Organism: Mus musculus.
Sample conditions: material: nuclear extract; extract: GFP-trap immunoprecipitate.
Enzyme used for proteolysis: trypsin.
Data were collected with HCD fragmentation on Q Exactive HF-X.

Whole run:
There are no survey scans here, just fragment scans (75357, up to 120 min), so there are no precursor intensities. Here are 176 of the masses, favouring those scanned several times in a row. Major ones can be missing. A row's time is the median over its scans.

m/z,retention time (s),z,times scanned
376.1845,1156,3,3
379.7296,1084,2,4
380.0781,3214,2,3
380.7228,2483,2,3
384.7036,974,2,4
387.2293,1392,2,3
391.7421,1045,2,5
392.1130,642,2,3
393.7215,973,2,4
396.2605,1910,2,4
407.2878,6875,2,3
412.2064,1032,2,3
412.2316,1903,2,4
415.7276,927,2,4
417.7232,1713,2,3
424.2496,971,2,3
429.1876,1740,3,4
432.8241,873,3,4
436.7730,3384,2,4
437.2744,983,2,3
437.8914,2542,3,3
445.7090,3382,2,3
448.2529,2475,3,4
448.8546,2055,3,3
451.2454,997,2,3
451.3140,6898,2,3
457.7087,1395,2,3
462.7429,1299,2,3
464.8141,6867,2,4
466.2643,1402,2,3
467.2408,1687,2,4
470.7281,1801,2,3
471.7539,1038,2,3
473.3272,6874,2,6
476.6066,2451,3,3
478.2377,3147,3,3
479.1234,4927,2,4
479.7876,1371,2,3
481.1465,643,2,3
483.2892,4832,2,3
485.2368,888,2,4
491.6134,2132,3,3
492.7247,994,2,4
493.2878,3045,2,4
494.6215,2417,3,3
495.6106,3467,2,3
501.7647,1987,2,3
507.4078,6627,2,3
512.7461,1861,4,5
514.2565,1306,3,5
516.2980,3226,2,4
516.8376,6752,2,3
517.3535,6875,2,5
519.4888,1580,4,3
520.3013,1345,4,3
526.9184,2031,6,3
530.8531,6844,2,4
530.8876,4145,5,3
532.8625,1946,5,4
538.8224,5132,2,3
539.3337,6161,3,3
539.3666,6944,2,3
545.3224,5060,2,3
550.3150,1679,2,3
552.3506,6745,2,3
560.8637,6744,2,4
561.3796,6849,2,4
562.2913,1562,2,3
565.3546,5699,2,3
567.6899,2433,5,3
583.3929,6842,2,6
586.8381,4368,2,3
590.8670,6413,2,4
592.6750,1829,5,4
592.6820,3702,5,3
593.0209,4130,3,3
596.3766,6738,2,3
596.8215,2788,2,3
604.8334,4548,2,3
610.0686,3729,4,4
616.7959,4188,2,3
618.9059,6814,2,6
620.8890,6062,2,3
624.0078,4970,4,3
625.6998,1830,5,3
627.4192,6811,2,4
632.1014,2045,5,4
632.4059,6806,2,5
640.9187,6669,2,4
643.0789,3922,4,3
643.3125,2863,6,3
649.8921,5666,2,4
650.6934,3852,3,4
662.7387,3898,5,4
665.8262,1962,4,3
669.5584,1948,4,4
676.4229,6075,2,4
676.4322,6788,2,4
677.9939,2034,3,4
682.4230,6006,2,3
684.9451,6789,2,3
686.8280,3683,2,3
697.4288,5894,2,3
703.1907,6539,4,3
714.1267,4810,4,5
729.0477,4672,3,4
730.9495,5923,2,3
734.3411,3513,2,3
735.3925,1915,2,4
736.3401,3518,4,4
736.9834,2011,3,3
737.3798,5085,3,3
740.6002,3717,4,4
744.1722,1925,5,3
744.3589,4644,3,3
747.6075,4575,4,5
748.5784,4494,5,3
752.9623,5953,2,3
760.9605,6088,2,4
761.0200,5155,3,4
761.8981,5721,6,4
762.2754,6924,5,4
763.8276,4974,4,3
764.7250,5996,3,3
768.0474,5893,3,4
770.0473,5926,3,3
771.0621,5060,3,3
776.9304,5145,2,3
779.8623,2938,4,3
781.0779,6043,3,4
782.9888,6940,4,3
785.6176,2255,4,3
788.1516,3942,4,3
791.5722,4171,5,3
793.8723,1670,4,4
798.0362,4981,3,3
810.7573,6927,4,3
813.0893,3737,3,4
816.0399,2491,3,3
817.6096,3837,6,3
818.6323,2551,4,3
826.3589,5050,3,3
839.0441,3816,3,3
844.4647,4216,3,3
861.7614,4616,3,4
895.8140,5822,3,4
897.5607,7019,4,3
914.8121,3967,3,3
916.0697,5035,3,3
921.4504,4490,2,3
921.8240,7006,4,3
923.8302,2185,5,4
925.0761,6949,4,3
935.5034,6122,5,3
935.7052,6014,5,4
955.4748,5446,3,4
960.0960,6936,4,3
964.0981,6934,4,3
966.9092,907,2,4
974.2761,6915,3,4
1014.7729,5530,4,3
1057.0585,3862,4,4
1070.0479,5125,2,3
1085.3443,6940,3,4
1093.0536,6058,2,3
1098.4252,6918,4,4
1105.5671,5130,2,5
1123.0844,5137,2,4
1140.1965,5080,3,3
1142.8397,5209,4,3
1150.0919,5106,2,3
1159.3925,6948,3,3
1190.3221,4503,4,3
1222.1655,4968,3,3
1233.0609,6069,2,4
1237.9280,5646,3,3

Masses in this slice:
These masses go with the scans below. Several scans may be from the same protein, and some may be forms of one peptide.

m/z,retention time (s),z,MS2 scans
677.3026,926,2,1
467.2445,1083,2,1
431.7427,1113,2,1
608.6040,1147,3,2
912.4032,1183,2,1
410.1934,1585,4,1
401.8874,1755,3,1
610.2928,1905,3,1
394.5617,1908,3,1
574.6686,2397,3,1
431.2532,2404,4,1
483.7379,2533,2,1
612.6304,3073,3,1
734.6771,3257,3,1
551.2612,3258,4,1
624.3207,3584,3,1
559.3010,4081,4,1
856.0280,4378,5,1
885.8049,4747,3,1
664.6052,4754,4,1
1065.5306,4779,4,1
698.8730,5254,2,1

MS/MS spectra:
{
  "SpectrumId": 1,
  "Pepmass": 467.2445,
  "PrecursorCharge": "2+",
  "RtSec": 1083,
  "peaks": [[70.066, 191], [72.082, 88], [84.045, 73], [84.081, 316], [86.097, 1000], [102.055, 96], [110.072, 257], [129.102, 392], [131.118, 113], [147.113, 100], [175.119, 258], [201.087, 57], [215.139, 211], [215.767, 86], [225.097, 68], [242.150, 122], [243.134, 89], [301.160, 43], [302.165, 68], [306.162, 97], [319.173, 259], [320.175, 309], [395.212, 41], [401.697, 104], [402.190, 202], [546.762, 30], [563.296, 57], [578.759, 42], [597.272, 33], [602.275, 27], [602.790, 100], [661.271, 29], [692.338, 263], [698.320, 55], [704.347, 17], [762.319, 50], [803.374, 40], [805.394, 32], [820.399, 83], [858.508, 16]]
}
Putative IDs: {"IQEEKMR": "90%", "LQEEMKR": "5%"}
The evidence is split between these peptides.
From: Zinc finger RNA-binding protein (Zfr, O88532)
Assigned peaks (first sequence): 84.045 (immonium E-H2O), 84.081 (immonium K-NH3), 86.097 (immonium L/I), 102.055 (immonium E), 175.119 (y1), 242.150 (b2), 306.162 (y2), 401.697 (y6-H2O++), 402.190 (y6-NH3++), 563.296 (y4), 692.338 (y5), 803.374 (y6-NH3), 820.399 (y6)

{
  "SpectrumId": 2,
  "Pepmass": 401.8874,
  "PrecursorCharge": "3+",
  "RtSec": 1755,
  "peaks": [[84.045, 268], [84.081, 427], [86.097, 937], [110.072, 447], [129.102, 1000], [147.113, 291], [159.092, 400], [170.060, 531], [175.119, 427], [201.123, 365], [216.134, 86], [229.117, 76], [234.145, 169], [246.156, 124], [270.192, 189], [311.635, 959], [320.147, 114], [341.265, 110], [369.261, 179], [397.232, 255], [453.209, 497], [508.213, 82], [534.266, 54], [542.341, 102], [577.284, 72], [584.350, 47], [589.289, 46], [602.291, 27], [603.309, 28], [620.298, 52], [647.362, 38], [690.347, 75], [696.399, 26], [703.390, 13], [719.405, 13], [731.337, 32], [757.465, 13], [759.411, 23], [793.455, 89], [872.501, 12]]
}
Putative IDs: {"RLVSQEAWSK": "99%"}
From: Ubiquitin carboxyl-terminal hydrolase 48 (Usp48, Q3V0C5)
Assigned peaks: 84.045 (immonium E-H2O), 84.081 (immonium K-NH3), 86.097 (immonium L/I), 129.102 (y1-H2O), 147.113 (y1), 159.092 (immonium W), 216.134 (y2-H2O), 234.145 (y2), 270.192 (b2), 341.265 (a3), 369.261 (b3), 584.350 (b5), 602.291 (y5-H2O), 620.298 (y5), 731.337 (y6-NH3)

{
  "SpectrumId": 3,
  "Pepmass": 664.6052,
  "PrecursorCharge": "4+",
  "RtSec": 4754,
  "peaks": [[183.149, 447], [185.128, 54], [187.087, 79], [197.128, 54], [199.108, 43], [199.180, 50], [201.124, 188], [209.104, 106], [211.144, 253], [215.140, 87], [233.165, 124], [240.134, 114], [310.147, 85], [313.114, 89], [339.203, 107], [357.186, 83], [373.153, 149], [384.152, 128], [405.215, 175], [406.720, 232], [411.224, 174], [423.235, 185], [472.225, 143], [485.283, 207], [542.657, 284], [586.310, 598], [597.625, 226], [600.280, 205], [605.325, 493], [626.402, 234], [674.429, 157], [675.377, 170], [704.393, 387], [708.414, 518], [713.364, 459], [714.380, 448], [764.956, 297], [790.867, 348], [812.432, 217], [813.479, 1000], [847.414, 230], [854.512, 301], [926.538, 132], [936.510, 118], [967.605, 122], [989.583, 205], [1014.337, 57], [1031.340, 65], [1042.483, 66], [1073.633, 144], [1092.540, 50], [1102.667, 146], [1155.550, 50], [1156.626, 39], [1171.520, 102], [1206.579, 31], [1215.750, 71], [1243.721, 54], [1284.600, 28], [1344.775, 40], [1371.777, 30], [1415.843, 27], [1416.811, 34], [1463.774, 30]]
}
Putative IDs: {"HATIYPTEEELQAVQKIVSITER": "99%"}
From: Zinc finger RNA-binding protein (Zfr, O88532)
Assigned peaks: 209.104 (b2), 310.147 (b3), 405.215 (y3), 423.235 (b4), 605.325 (y5), 704.393 (y6), 713.364 (b19+++), 847.414 (b15-NH3++), 936.510 (y16++), 1042.483 (b9), 1073.633 (y9), 1171.520 (b10), 1243.721 (y11), 1284.600 (b11), 1371.777 (y12)

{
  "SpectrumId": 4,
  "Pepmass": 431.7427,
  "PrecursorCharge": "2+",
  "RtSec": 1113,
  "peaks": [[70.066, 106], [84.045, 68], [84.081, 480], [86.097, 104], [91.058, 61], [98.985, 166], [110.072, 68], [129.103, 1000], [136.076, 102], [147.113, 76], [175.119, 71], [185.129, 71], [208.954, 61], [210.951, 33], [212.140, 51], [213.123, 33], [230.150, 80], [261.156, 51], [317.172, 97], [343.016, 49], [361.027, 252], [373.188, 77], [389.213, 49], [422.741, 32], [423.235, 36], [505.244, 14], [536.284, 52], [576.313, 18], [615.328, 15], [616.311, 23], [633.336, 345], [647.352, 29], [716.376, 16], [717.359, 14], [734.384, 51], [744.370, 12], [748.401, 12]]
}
Putative IDs: {"KTPFQNK": "99%"}
From: Zinc finger RNA-binding protein (Zfr, O88532)
Assigned peaks: 70.066 (immonium P), 84.045 (immonium Q-NH3), 84.081 (immonium K-NH3), 129.103 (y1-H2O), 147.113 (y1), 212.140 (b2-H2O), 213.123 (b2-NH3), 230.150 (b2), 261.156 (y2), 317.172 (y5++), 373.188 (int(PFQ)), 389.213 (y3), 422.741 (p-H2O++), 536.284 (y4), 616.311 (y5-NH3), 633.336 (y5), 716.376 (b6), 717.359 (y6-NH3), 734.384 (y6)

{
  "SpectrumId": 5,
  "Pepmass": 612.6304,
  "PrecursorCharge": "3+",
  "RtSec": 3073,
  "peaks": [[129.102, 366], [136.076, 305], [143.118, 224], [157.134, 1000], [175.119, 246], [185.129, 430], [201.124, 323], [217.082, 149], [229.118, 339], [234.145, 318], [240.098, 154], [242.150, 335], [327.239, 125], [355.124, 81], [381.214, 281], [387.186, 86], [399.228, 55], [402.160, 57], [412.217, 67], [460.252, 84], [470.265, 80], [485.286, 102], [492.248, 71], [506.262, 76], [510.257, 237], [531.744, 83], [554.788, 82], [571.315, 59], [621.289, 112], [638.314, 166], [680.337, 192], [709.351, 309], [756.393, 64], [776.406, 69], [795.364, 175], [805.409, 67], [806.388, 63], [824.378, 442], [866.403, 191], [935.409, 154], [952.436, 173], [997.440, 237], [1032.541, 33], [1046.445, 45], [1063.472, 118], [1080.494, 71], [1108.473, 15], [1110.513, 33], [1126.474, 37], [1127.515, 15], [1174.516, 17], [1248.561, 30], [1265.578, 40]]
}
Putative IDs: {"ALGLDTGQQQDAQEFSK": "99%"}
From: Ubiquitin carboxyl-terminal hydrolase 48 (Usp48, Q3V0C5)
Assigned peaks: 129.102 (y1-H2O), 157.134 (a2), 185.129 (b2), 201.124 (int(LD-CO)), 217.082 (int(DT)), 229.118 (int(LD)), 234.145 (y2), 242.150 (b3), 381.214 (y3), 387.186 (int(GLDT)), 402.160 (int(DTGQ)), 470.265 (b5), 492.248 (y4-H2O), 510.257 (y4), 531.744 (y9-H2O++), 571.315 (b6), 621.289 (y5-NH3), 638.314 (y5), 709.351 (y6), 756.393 (b8), 824.378 (y7), 935.409 (y8-NH3), 952.436 (y8), 1063.472 (y9-NH3), 1080.494 (y9), 1110.513 (b11-NH3), 1248.561 (y11-NH3), 1265.578 (y11)

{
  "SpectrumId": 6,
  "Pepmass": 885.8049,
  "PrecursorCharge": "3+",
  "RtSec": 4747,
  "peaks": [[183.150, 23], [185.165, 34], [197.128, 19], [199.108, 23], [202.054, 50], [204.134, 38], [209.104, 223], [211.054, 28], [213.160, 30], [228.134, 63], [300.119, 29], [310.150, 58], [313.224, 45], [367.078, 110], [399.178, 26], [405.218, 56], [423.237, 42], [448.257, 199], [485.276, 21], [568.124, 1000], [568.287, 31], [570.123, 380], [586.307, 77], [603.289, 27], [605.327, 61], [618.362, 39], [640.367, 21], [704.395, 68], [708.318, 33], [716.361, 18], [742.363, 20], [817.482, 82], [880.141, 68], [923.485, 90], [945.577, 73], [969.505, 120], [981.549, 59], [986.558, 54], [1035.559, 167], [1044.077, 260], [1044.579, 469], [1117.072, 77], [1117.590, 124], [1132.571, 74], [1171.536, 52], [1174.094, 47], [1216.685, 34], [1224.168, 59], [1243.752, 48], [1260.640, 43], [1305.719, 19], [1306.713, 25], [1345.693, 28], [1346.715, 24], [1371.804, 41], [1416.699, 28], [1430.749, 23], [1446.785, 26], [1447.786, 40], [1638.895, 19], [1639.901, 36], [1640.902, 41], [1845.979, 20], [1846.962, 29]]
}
The same neutral mass as scan 3, at another charge and at about the same time. Recurring here: that scan's b2, b3, b4, b10, y5, y6 and y12.
Putative IDs: {"HATIYPTEEELQAVQKIVSITER": "99%"}
From: Zinc finger RNA-binding protein (Zfr, O88532)
Assigned peaks: 209.104 (b2), 310.150 (b3), 423.237 (b4), 568.287 (b5-H2O), 586.307 (b5), 605.327 (y5), 704.395 (y6), 742.363 (b13++), 817.482 (y7), 880.141 (p-NH3+++), 945.577 (y8), 1035.559 (y18++), 1117.590 (b20-NH3++), 1171.536 (b10), 1224.168 (y21++), 1243.752 (y11), 1371.804 (y12)

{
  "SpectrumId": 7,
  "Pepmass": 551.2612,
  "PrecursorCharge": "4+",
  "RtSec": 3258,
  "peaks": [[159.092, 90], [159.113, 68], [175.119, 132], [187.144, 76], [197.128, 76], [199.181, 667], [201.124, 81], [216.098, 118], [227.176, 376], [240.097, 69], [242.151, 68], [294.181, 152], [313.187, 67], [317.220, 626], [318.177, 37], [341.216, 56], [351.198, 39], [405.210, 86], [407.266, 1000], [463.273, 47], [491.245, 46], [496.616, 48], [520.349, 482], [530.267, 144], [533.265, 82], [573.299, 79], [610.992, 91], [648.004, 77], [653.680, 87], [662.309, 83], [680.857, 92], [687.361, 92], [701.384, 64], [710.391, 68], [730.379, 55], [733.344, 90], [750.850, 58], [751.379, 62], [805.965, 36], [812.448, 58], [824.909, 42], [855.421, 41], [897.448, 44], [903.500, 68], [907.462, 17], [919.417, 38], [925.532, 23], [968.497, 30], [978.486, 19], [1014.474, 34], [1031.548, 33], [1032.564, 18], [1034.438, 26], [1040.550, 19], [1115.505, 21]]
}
Putative IDs: {"QLALEQLDEQDGEAEQSNGK": "90%"}
From: Ubiquitin carboxyl-terminal hydrolase 48 (Usp48, Q3V0C5)
Assigned peaks: 242.151 (b2), 313.187 (b3), 318.177 (y3), 405.210 (y4), 533.265 (y5), 662.309 (y6), 733.344 (y7), 919.417 (y9), 1034.438 (y10)

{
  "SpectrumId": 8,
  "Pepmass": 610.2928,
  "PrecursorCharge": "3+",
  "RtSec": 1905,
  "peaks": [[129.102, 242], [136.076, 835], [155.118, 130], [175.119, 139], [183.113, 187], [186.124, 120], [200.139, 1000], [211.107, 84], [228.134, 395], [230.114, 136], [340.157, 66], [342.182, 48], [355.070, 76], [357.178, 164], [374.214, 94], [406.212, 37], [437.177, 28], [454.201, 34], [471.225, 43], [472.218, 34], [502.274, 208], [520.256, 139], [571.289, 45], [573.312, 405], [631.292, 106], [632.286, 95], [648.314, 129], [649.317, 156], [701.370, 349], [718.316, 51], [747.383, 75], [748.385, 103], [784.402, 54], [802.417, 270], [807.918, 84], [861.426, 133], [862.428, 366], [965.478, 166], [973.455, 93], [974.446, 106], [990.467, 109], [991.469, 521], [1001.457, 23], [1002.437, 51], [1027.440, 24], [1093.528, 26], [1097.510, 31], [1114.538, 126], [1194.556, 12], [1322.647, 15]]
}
Putative IDs: {"AGYSQGATQYTQAQQAR": "99%"}
From: Zinc finger RNA-binding protein (Zfr, O88532)
Assigned peaks: 136.076 (immonium Y), 175.119 (y1), 230.114 (int(GAT)), 374.214 (y3), 502.274 (y4), 573.312 (y5), 701.370 (y6), 718.316 (b8-H2O), 784.402 (y7-H2O), 802.417 (y7), 965.478 (y8), 1027.440 (b10), 1322.647 (y12)

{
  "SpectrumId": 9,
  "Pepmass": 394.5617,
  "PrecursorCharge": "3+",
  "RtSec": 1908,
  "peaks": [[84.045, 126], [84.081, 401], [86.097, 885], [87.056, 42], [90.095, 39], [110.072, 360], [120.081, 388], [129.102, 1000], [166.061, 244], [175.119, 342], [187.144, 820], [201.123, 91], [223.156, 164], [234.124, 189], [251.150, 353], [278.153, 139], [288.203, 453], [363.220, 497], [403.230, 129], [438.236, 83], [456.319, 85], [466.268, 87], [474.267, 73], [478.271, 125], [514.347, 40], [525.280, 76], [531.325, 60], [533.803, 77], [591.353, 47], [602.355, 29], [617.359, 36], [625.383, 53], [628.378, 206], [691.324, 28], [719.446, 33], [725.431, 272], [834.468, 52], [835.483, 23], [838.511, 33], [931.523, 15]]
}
Putative IDs: {"LHPDKISIMK": "99%"}
From: Ubiquitin carboxyl-terminal hydrolase 48 (Usp48, Q3V0C5)
Assigned peaks: 84.081 (immonium K-NH3), 86.097 (immonium L/I), 110.072 (immonium H), 129.102 (y1-H2O), 223.156 (a2), 251.150 (b2), 278.153 (y2), 466.268 (y8++), 478.271 (y4), 591.353 (y5), 719.446 (y6), 834.468 (y7), 931.523 (y8)

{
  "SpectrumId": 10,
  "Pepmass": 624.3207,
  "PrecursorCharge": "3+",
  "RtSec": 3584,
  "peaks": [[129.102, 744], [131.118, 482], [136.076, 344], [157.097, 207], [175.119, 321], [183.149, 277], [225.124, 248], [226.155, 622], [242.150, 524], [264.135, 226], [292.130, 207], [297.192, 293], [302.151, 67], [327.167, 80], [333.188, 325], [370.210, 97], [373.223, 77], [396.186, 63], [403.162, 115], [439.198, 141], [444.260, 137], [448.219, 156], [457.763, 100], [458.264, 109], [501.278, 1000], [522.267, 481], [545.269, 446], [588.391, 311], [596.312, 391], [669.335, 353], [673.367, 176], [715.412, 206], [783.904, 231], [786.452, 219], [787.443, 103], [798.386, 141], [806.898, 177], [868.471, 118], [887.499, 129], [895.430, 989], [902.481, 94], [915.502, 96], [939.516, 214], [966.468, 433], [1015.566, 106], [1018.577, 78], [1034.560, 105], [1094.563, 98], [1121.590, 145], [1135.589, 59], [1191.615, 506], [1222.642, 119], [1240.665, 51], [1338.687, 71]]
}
Putative IDs: {"LQQYFPKAPEFPSYR": "99%"}
From: Ubiquitin carboxyl-terminal hydrolase 48 (Usp48, Q3V0C5)
Assigned peaks: 136.076 (immonium Y), 175.119 (y1), 225.124 (b2-NH3), 242.150 (b2), 297.192 (int(PKA)), 370.210 (b3), 373.223 (int(FPK)), 439.198 (int(QYF)), 444.260 (int(FPKA)), 448.219 (y7++), 522.267 (y4), 596.312 (y10++), 669.335 (y5), 798.386 (y6), 806.898 (y13-NH3++), 895.430 (y7), 966.468 (y8), 1094.563 (y9), 1191.615 (y10), 1338.687 (y11)
Further peaks fit a co-eluting peptide: QAKLPHASVPSAASPLSSGLTSFTLKPDGTR (5+), giving 333.188 (y3), 545.269 (y5), 673.367 (y6), 786.452 (y7), 887.499 (y8), 1034.560 (y9), 1121.590 (y10), 1222.642 (y11)

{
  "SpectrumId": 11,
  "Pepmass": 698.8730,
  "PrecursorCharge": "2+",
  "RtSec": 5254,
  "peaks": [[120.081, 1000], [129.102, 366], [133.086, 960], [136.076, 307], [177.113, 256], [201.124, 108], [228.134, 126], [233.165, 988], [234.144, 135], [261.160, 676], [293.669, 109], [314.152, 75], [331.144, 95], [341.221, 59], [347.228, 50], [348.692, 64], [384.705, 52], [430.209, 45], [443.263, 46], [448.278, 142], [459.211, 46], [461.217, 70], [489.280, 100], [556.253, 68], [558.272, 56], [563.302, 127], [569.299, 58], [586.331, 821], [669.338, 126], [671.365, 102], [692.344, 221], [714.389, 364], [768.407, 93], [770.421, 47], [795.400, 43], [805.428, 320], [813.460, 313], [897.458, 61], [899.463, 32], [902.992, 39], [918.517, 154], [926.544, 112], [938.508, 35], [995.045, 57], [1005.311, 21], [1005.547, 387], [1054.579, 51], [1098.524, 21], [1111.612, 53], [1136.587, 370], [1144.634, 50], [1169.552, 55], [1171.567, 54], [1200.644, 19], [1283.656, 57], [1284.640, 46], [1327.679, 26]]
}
Putative IDs: {"LFMSLLEDTLSK": "99%"}
From: Ubiquitin carboxyl-terminal hydrolase 48 (Usp48, Q3V0C5)
Assigned peaks: 120.081 (immonium F), 129.102 (y1-H2O), 201.124 (int(SL)), 233.165 (a2), 234.144 (y2), 261.160 (b2), 347.228 (y3), 448.278 (y4), 459.211 (int(LEDT)), 461.217 (b4-H2O), 563.302 (y5), 692.344 (y6), 805.428 (y7), 918.517 (y8), 1005.547 (y9), 1136.587 (y10), 1283.656 (y11)

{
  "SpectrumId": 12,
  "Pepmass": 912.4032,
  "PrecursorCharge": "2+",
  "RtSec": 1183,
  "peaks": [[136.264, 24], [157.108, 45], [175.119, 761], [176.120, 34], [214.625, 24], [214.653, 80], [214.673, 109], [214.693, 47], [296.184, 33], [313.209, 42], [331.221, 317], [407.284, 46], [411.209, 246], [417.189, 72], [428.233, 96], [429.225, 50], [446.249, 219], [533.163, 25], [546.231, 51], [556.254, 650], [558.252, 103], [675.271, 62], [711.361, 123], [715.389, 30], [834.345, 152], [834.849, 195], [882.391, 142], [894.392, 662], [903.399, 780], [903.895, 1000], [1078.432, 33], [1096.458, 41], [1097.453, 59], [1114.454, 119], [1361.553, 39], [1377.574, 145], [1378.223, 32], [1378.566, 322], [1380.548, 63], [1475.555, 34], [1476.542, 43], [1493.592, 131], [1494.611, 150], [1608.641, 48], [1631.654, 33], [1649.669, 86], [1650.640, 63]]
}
Putative IDs: {"RMEEEQHHWDDRR": "99%"}
From: Zinc finger RNA-binding protein (Zfr, O88532)
Assigned peaks: 157.108 (y1-H2O), 175.119 (y1), 176.120 (y1 13C), 313.209 (y2-H2O), 331.221 (y2), 417.189 (b3), 428.233 (y3-H2O), 429.225 (y3-NH3), 446.249 (y3), 546.231 (b4), 675.271 (b5), 834.345 (y12++), 834.849 (y12++ 13C), 903.399 (p-H2O++), 903.895 (p-NH3++), 1361.553 (b10-NH3), 1378.566 (b10), 1475.555 (b11-H2O), 1476.542 (b11-NH3), 1493.592 (b11), 1631.654 (b12-H2O), 1649.669 (b12), 1650.640 (y12-NH3)

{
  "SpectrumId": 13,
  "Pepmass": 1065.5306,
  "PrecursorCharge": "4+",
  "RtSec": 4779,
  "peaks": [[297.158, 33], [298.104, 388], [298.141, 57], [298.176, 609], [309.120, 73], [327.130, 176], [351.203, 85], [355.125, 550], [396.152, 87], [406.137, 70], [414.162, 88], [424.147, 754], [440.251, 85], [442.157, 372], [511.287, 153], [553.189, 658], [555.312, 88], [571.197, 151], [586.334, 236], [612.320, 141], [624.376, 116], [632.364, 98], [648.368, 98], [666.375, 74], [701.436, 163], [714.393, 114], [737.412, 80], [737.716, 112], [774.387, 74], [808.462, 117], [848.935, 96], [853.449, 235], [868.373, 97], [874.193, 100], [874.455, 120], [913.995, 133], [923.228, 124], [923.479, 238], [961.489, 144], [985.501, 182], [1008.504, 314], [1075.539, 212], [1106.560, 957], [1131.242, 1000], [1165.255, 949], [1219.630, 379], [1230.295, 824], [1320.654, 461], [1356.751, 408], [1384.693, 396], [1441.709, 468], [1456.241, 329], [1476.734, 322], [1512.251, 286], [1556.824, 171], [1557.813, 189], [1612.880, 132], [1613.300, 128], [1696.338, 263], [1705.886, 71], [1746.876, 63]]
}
Putative IDs: {"(-17.03)-QDAGSEPVTPASLAALQSDVQPVGHDYVEEVRNDEGKVIR": "90%"}
From: Zinc finger RNA-binding protein (Zfr, O88532)
Assigned peaks: 298.104 (b3), 298.176 (int(PVT)), 327.130 (a4), 355.125 (b4), 414.162 (a5), 424.147 (b5-H2O), 440.251 (int(PASLA)), 442.157 (b5), 511.287 (int(PASLAA)), 553.189 (b6-H2O), 571.197 (b6), 701.436 (y6), 737.716 (y19+++), 853.449 (y14++), 868.373 (b9), 1008.504 (y27+++), 1131.242 (y31+++), 1219.630 (y21++), 1230.295 (y34+++), 1320.654 (y23++), 1384.693 (y24++), 1476.734 (y26++), 1512.251 (y27++), 1696.338 (y31++), 1705.886 (y14), 1746.876 (y32++)

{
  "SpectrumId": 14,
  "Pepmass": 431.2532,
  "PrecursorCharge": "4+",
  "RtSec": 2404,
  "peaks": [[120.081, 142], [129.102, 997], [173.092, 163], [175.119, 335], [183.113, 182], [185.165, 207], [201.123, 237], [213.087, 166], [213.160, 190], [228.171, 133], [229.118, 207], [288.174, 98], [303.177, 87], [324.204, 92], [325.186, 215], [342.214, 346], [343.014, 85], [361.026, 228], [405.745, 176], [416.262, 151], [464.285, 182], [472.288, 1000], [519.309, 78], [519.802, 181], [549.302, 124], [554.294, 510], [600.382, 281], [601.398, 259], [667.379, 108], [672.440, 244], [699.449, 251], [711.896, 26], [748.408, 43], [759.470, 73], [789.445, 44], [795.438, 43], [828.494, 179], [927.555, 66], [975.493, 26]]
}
Putative IDs: {"KVNPDLQVEVKPSIR": "99%"}
From: Zinc finger RNA-binding protein (Zfr, O88532)
Assigned peaks: 175.119 (y1), 183.113 (int(SI-H2O)), 201.123 (int(SI)), 213.087 (int(PD)), 228.171 (b2), 229.118 (int(DL)), 324.204 (b3-H2O), 325.186 (b3-NH3), 342.214 (b3), 405.745 (y7-H2O++), 464.285 (y8++), 472.288 (y4), 519.309 (y9-H2O++), 519.802 (y9-NH3++), 554.294 (b5), 600.382 (y5), 667.379 (b6), 699.449 (y6), 795.438 (b7), 828.494 (y7), 927.555 (y8)

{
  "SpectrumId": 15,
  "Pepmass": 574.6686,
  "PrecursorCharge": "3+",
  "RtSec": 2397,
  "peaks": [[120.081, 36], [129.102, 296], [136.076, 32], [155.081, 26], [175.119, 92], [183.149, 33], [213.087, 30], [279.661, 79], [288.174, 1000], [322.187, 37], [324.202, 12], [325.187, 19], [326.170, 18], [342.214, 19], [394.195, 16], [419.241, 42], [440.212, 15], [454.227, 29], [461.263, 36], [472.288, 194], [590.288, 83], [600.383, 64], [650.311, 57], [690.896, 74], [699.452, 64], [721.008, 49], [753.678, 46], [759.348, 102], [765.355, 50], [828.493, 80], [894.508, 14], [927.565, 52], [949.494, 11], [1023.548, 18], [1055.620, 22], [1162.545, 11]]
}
The same neutral mass as scan 14, in a different charge state and at about the same time. The peaks in common include scan 14's b3, y1, y4, y5, y6, y7 and y8.
Putative IDs: {"KVNPDLQVEVKPSIR": "99%"}
From: Zinc finger RNA-binding protein (Zfr, O88532)
Assigned peaks: 175.119 (y1), 324.202 (b3-H2O), 325.187 (b3-NH3), 326.170 (int(PDL)), 342.214 (b3), 440.212 (int(NPDL)), 454.227 (int(PDLQ)), 472.288 (y4), 600.383 (y5), 690.896 (y12++), 699.452 (y6), 828.493 (y7), 894.508 (b8), 927.565 (y8), 1023.548 (b9), 1055.620 (y9)

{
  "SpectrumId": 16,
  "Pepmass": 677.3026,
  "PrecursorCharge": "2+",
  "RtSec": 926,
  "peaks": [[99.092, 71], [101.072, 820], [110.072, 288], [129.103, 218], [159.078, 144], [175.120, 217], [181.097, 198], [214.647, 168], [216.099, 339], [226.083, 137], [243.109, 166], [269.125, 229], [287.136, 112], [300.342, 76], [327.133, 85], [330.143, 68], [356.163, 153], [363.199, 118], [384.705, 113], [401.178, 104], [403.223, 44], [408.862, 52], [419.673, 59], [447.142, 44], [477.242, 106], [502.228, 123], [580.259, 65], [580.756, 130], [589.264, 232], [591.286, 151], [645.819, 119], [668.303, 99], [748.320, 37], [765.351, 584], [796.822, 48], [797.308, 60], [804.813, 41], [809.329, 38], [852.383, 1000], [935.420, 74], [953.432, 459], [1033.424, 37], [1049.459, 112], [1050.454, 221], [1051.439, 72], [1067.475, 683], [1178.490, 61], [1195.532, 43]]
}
Putative IDs: {"ASQNTSSSNNSTR": "99%"}
From: Zinc finger RNA-binding protein (Zfr, O88532)
Assigned peaks: 101.072 (immonium Q), 159.078 (b2), 175.120 (y1), 216.099 (int(SQ)), 243.109 (int(QN)), 269.125 (b3-H2O), 287.136 (b3), 330.143 (int(SQN)), 363.199 (y3), 401.178 (b4), 477.242 (y4), 502.228 (b5), 589.264 (b6), 591.286 (y5), 668.303 (p-H2O++), 748.320 (y7-NH3), 765.351 (y7), 852.383 (y8), 935.420 (y9-H2O), 953.432 (y9), 1049.459 (y10-H2O), 1050.454 (y10-NH3), 1067.475 (y10), 1195.532 (y11)

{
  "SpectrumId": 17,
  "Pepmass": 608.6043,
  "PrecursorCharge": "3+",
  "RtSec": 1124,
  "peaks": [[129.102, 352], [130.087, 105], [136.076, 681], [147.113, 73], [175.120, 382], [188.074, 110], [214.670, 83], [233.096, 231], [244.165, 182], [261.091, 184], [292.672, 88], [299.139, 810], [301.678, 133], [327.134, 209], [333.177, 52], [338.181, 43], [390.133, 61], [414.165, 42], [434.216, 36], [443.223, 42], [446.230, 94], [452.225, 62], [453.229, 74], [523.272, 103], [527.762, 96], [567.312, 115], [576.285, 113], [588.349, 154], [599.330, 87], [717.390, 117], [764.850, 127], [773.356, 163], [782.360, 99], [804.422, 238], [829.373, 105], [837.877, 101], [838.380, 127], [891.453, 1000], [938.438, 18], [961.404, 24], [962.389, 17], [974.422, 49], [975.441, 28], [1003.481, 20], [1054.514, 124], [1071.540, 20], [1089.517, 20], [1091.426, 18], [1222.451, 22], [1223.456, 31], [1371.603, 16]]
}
Putative IDs: {"MEEEQHHWDDRRR": "99%"}
From: Zinc finger RNA-binding protein (Zfr, O88532)
Assigned peaks: 175.120 (y1), 233.096 (a2), 244.165 (y3++), 261.091 (b2), 292.672 (y4-H2O++), 301.678 (y4++), 390.133 (b3), 443.223 (y6-H2O++), 452.225 (y6++), 773.356 (y11-H2O++), 782.360 (y11++), 837.877 (y12-H2O++), 838.380 (y12-NH3++), 1222.451 (b9), 1223.456 (b9 13C)

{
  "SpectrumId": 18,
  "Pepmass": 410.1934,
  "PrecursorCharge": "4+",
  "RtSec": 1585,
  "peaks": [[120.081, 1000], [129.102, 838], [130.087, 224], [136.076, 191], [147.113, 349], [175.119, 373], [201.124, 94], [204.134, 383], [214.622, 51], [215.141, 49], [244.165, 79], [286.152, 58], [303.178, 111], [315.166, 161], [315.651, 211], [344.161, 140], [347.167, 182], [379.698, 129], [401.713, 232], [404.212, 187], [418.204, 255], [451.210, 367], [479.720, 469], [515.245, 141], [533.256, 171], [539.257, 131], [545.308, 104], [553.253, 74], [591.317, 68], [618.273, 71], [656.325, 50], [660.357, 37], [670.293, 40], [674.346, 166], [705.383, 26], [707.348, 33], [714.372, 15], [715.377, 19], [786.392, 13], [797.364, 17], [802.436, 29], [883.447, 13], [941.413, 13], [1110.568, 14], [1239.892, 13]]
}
Putative IDs: {"RRDSDGVDGFEAEGK": "99%"}
From: Zinc finger RNA-binding protein (Zfr, O88532)
Assigned peaks: 120.081 (immonium F), 129.102 (y1-H2O), 130.087 (y1-NH3), 147.113 (y1), 204.134 (y2), 214.622 (b3++), 315.166 (y3-H2O), 315.651 (b5++), 344.161 (b6++), 404.212 (y4), 451.210 (b8++), 479.720 (b9++), 515.245 (y5-H2O), 533.256 (y5), 553.253 (b10++), 670.293 (b6-NH3), 786.392 (b7), 941.413 (b9-NH3)

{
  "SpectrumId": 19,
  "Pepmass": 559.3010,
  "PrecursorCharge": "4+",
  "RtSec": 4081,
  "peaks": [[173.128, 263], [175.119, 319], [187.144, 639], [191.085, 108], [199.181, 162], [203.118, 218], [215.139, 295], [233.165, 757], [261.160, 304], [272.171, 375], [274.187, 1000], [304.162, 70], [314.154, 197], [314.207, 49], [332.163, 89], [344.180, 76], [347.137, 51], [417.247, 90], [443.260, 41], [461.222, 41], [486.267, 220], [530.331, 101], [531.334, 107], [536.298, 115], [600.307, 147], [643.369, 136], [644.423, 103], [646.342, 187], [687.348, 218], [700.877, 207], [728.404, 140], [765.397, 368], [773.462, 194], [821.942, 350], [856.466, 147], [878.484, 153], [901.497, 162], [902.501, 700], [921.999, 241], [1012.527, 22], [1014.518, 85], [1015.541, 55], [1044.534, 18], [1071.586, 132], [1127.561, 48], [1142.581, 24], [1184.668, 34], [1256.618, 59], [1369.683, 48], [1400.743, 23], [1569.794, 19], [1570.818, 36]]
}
Against scan 11, this peptide measures about 837.44 Da heavier. Recurring here: scan 11's b2. Moved by the same mass: that scan's y2 to 1071.586 (y9 here), y3 to 1184.668 (y10 here), y5 to 1400.743 (y12 here).
Putative IDs: {"LFMSLLEDTLSKQKNPDVR": "99%"}
From: Ubiquitin carboxyl-terminal hydrolase 48 (Usp48, Q3V0C5)
Assigned peaks: 175.119 (y1), 233.165 (a2), 261.160 (b2), 274.187 (y2), 314.154 (int(MSL-H2O)), 314.207 (int(SLL)), 332.163 (int(MSL)), 461.222 (b4-H2O), 486.267 (y4), 536.298 (y9++), 600.307 (y5), 643.369 (y11++), 700.877 (y12++), 728.404 (y6), 765.397 (y13++), 821.942 (y14++), 856.466 (y7), 878.484 (y15++), 921.999 (y16++), 1071.586 (y9), 1184.668 (y10), 1400.743 (y12)
Further peaks fit a co-eluting peptide: TLEEILLER (2+), giving 215.139 (b2), 304.162 (y2), 344.180 (b3), 417.247 (y3), 530.331 (y4), 901.497 (y7)

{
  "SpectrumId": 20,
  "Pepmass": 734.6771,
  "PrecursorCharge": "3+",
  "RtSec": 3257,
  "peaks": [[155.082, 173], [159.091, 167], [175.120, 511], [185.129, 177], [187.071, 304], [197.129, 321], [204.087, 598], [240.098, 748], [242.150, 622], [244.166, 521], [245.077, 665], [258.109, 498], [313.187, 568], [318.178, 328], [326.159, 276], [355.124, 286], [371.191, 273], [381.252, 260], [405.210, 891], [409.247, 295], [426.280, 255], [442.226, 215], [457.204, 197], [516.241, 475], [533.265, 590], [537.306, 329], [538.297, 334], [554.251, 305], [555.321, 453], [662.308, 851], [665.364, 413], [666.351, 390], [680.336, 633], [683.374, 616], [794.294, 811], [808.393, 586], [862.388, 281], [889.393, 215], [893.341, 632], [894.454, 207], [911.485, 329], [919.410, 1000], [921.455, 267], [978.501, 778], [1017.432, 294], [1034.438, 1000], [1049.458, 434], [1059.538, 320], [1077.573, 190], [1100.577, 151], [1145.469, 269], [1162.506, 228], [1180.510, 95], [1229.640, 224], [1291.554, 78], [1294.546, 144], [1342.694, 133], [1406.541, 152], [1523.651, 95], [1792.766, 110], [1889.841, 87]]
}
Same neutral mass as scan 7, in a different charge state and at about the same time. Recurring here: scan 7's b2, b3, y3, y4, y5, y6, y9 and y10.
Putative IDs: {"QLALEQLDEQDGEAEQSNGK": "99%"}
From: Ubiquitin carboxyl-terminal hydrolase 48 (Usp48, Q3V0C5)
Assigned peaks: 185.129 (int(LA)), 187.071 (int(GE)), 240.098 (int(EQ-H2O)), 242.150 (b2), 245.077 (int(DE)), 258.109 (int(EQ)), 313.187 (b3), 318.178 (y3), 371.191 (int(LEQ)), 405.210 (y4), 409.247 (b4-NH3), 516.241 (y5-NH3), 533.265 (y5), 537.306 (b5-H2O), 538.297 (b5-NH3), 555.321 (b5), 662.308 (y6), 665.364 (b6-H2O), 666.351 (b6-NH3), 683.374 (b6), 862.388 (y8), 894.454 (b8-NH3), 911.485 (b8), 919.410 (y9), 1034.438 (y10), 1145.469 (y11-NH3), 1162.506 (y11), 1291.554 (y12), 1889.841 (y17)

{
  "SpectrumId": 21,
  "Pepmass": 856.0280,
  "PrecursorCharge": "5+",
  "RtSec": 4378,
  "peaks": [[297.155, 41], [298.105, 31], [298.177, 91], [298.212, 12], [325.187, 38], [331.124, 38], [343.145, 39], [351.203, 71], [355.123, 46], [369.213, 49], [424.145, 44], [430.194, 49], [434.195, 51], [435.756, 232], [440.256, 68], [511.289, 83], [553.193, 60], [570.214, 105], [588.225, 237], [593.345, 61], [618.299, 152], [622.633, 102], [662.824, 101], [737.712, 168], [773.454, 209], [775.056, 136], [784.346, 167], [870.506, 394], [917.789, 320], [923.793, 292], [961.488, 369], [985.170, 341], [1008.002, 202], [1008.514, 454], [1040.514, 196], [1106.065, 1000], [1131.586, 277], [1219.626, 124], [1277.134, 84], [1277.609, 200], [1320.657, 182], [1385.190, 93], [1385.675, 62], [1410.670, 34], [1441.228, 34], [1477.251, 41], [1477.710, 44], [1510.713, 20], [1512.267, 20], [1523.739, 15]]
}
Relative to scan 13, this peptide measures about 17.01 Da heavier. Recurring here: scan 13's y19+++, y21++, y23++, y27++ and y27+++.
Putative IDs: {"QDAGSEPVTPASLAALQSDVQPVGHDYVEEVRNDEGKVIR": "90%"}
From: Zinc finger RNA-binding protein (Zfr, O88532)
Assigned peaks: 298.105 (b3-NH3), 298.177 (int(PVT)), 325.187 (int(VQP)), 331.124 (int(QSD)), 355.123 (b4-NH3), 369.213 (int(VTPA)), 430.194 (int(QSDV)), 511.289 (int(PASLAA)), 570.214 (b6-H2O), 588.225 (b6), 593.345 (y10++), 737.712 (y19+++), 784.346 (b8), 1008.002 (y17++), 1008.514 (y27+++), 1106.065 (y19++), 1219.626 (y21++), 1277.134 (y22++), 1277.609 (b26-NH3++), 1320.657 (y23++), 1441.228 (y25++), 1512.267 (y27++)

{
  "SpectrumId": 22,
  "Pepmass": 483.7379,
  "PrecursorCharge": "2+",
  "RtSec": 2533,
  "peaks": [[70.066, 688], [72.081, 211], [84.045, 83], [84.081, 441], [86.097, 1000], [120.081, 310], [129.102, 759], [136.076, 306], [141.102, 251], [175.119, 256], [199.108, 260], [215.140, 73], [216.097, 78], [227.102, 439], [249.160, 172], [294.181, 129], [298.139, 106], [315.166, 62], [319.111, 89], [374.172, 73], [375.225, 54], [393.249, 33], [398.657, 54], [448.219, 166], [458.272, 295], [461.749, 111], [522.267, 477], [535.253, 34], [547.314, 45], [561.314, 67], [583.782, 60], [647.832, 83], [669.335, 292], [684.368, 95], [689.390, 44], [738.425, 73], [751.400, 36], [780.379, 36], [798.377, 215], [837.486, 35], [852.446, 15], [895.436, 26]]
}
Relative to scan 10, the neutral mass is about 904.48 Da lighter. Shared peaks include scan 10's y1, y4, y5, y6, y7 and y7++.
Putative IDs: {"APEFPSYR": "99%"}
From: Ubiquitin carboxyl-terminal hydrolase 48 (Usp48, Q3V0C5)
Assigned peaks: 70.066 (immonium P), 84.045 (immonium E-H2O), 120.081 (immonium F), 136.076 (immonium Y), 141.102 (a2), 175.119 (y1), 298.139 (b3), 374.172 (int(PEF)), 448.219 (y7++), 522.267 (y4), 669.335 (y5), 798.377 (y6), 895.436 (y7)

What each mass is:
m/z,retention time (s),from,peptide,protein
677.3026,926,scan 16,ASQNTSSSNNSTR,Zfr
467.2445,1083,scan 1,IQEEKMR,Zfr
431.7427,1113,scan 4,KTPFQNK,Zfr
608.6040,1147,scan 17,MEEEQHHWDDRRR,Zfr
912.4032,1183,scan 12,RMEEEQHHWDDRR,Zfr
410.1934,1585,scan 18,RRDSDGVDGFEAEGK,Zfr
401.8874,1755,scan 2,RLVSQEAWSK,Usp48
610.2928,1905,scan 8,AGYSQGATQYTQAQQAR,Zfr
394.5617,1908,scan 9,LHPDKISIMK,Usp48
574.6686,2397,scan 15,KVNPDLQVEVKPSIR,Zfr
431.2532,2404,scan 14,KVNPDLQVEVKPSIR,Zfr
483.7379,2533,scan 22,APEFPSYR,Usp48
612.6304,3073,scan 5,ALGLDTGQQQDAQEFSK,Usp48
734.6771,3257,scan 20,QLALEQLDEQDGEAEQSNGK,Usp48
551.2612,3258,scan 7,QLALEQLDEQDGEAEQSNGK,Usp48
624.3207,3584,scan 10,LQQYFPKAPEFPSYR,Usp48
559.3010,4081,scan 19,LFMSLLEDTLSKQKNPDVR,Usp48
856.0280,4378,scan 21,QDAGSEPVTPASLAALQSDVQPVGHDYVEEVRNDEGKVIR,Zfr
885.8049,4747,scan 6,HATIYPTEEELQAVQKIVSITER,Zfr
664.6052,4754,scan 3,HATIYPTEEELQAVQKIVSITER,Zfr
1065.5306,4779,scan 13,(-17.03)-QDAGSEPVTPASLAALQSDVQPVGHDYVEEVRNDEGKVIR,Zfr
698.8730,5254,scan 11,LFMSLLEDTLSK,Usp48

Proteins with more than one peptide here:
- Scans 1, 3, 4, 6, 8, 12, 13, 14, 15, 16, 17, 18 and 21: 10 peptides of Zinc finger RNA-binding protein (Zfr, O88532). These scans cover residues 192-208, 311-317, 364-376, 542-581, 613-627, 631-637, 670-683, 731-753 and 1051-1065 of its 1074 residues.
- Scans 2, 5, 7, 9, 10, 11, 19, 20 and 22: 8 peptides of Ubiquitin carboxyl-terminal hydrolase 48 (Usp48, Q3V0C5). These scans cover residues 171-206, 518-527, 602-621 and 664-688 of its 1052 residues.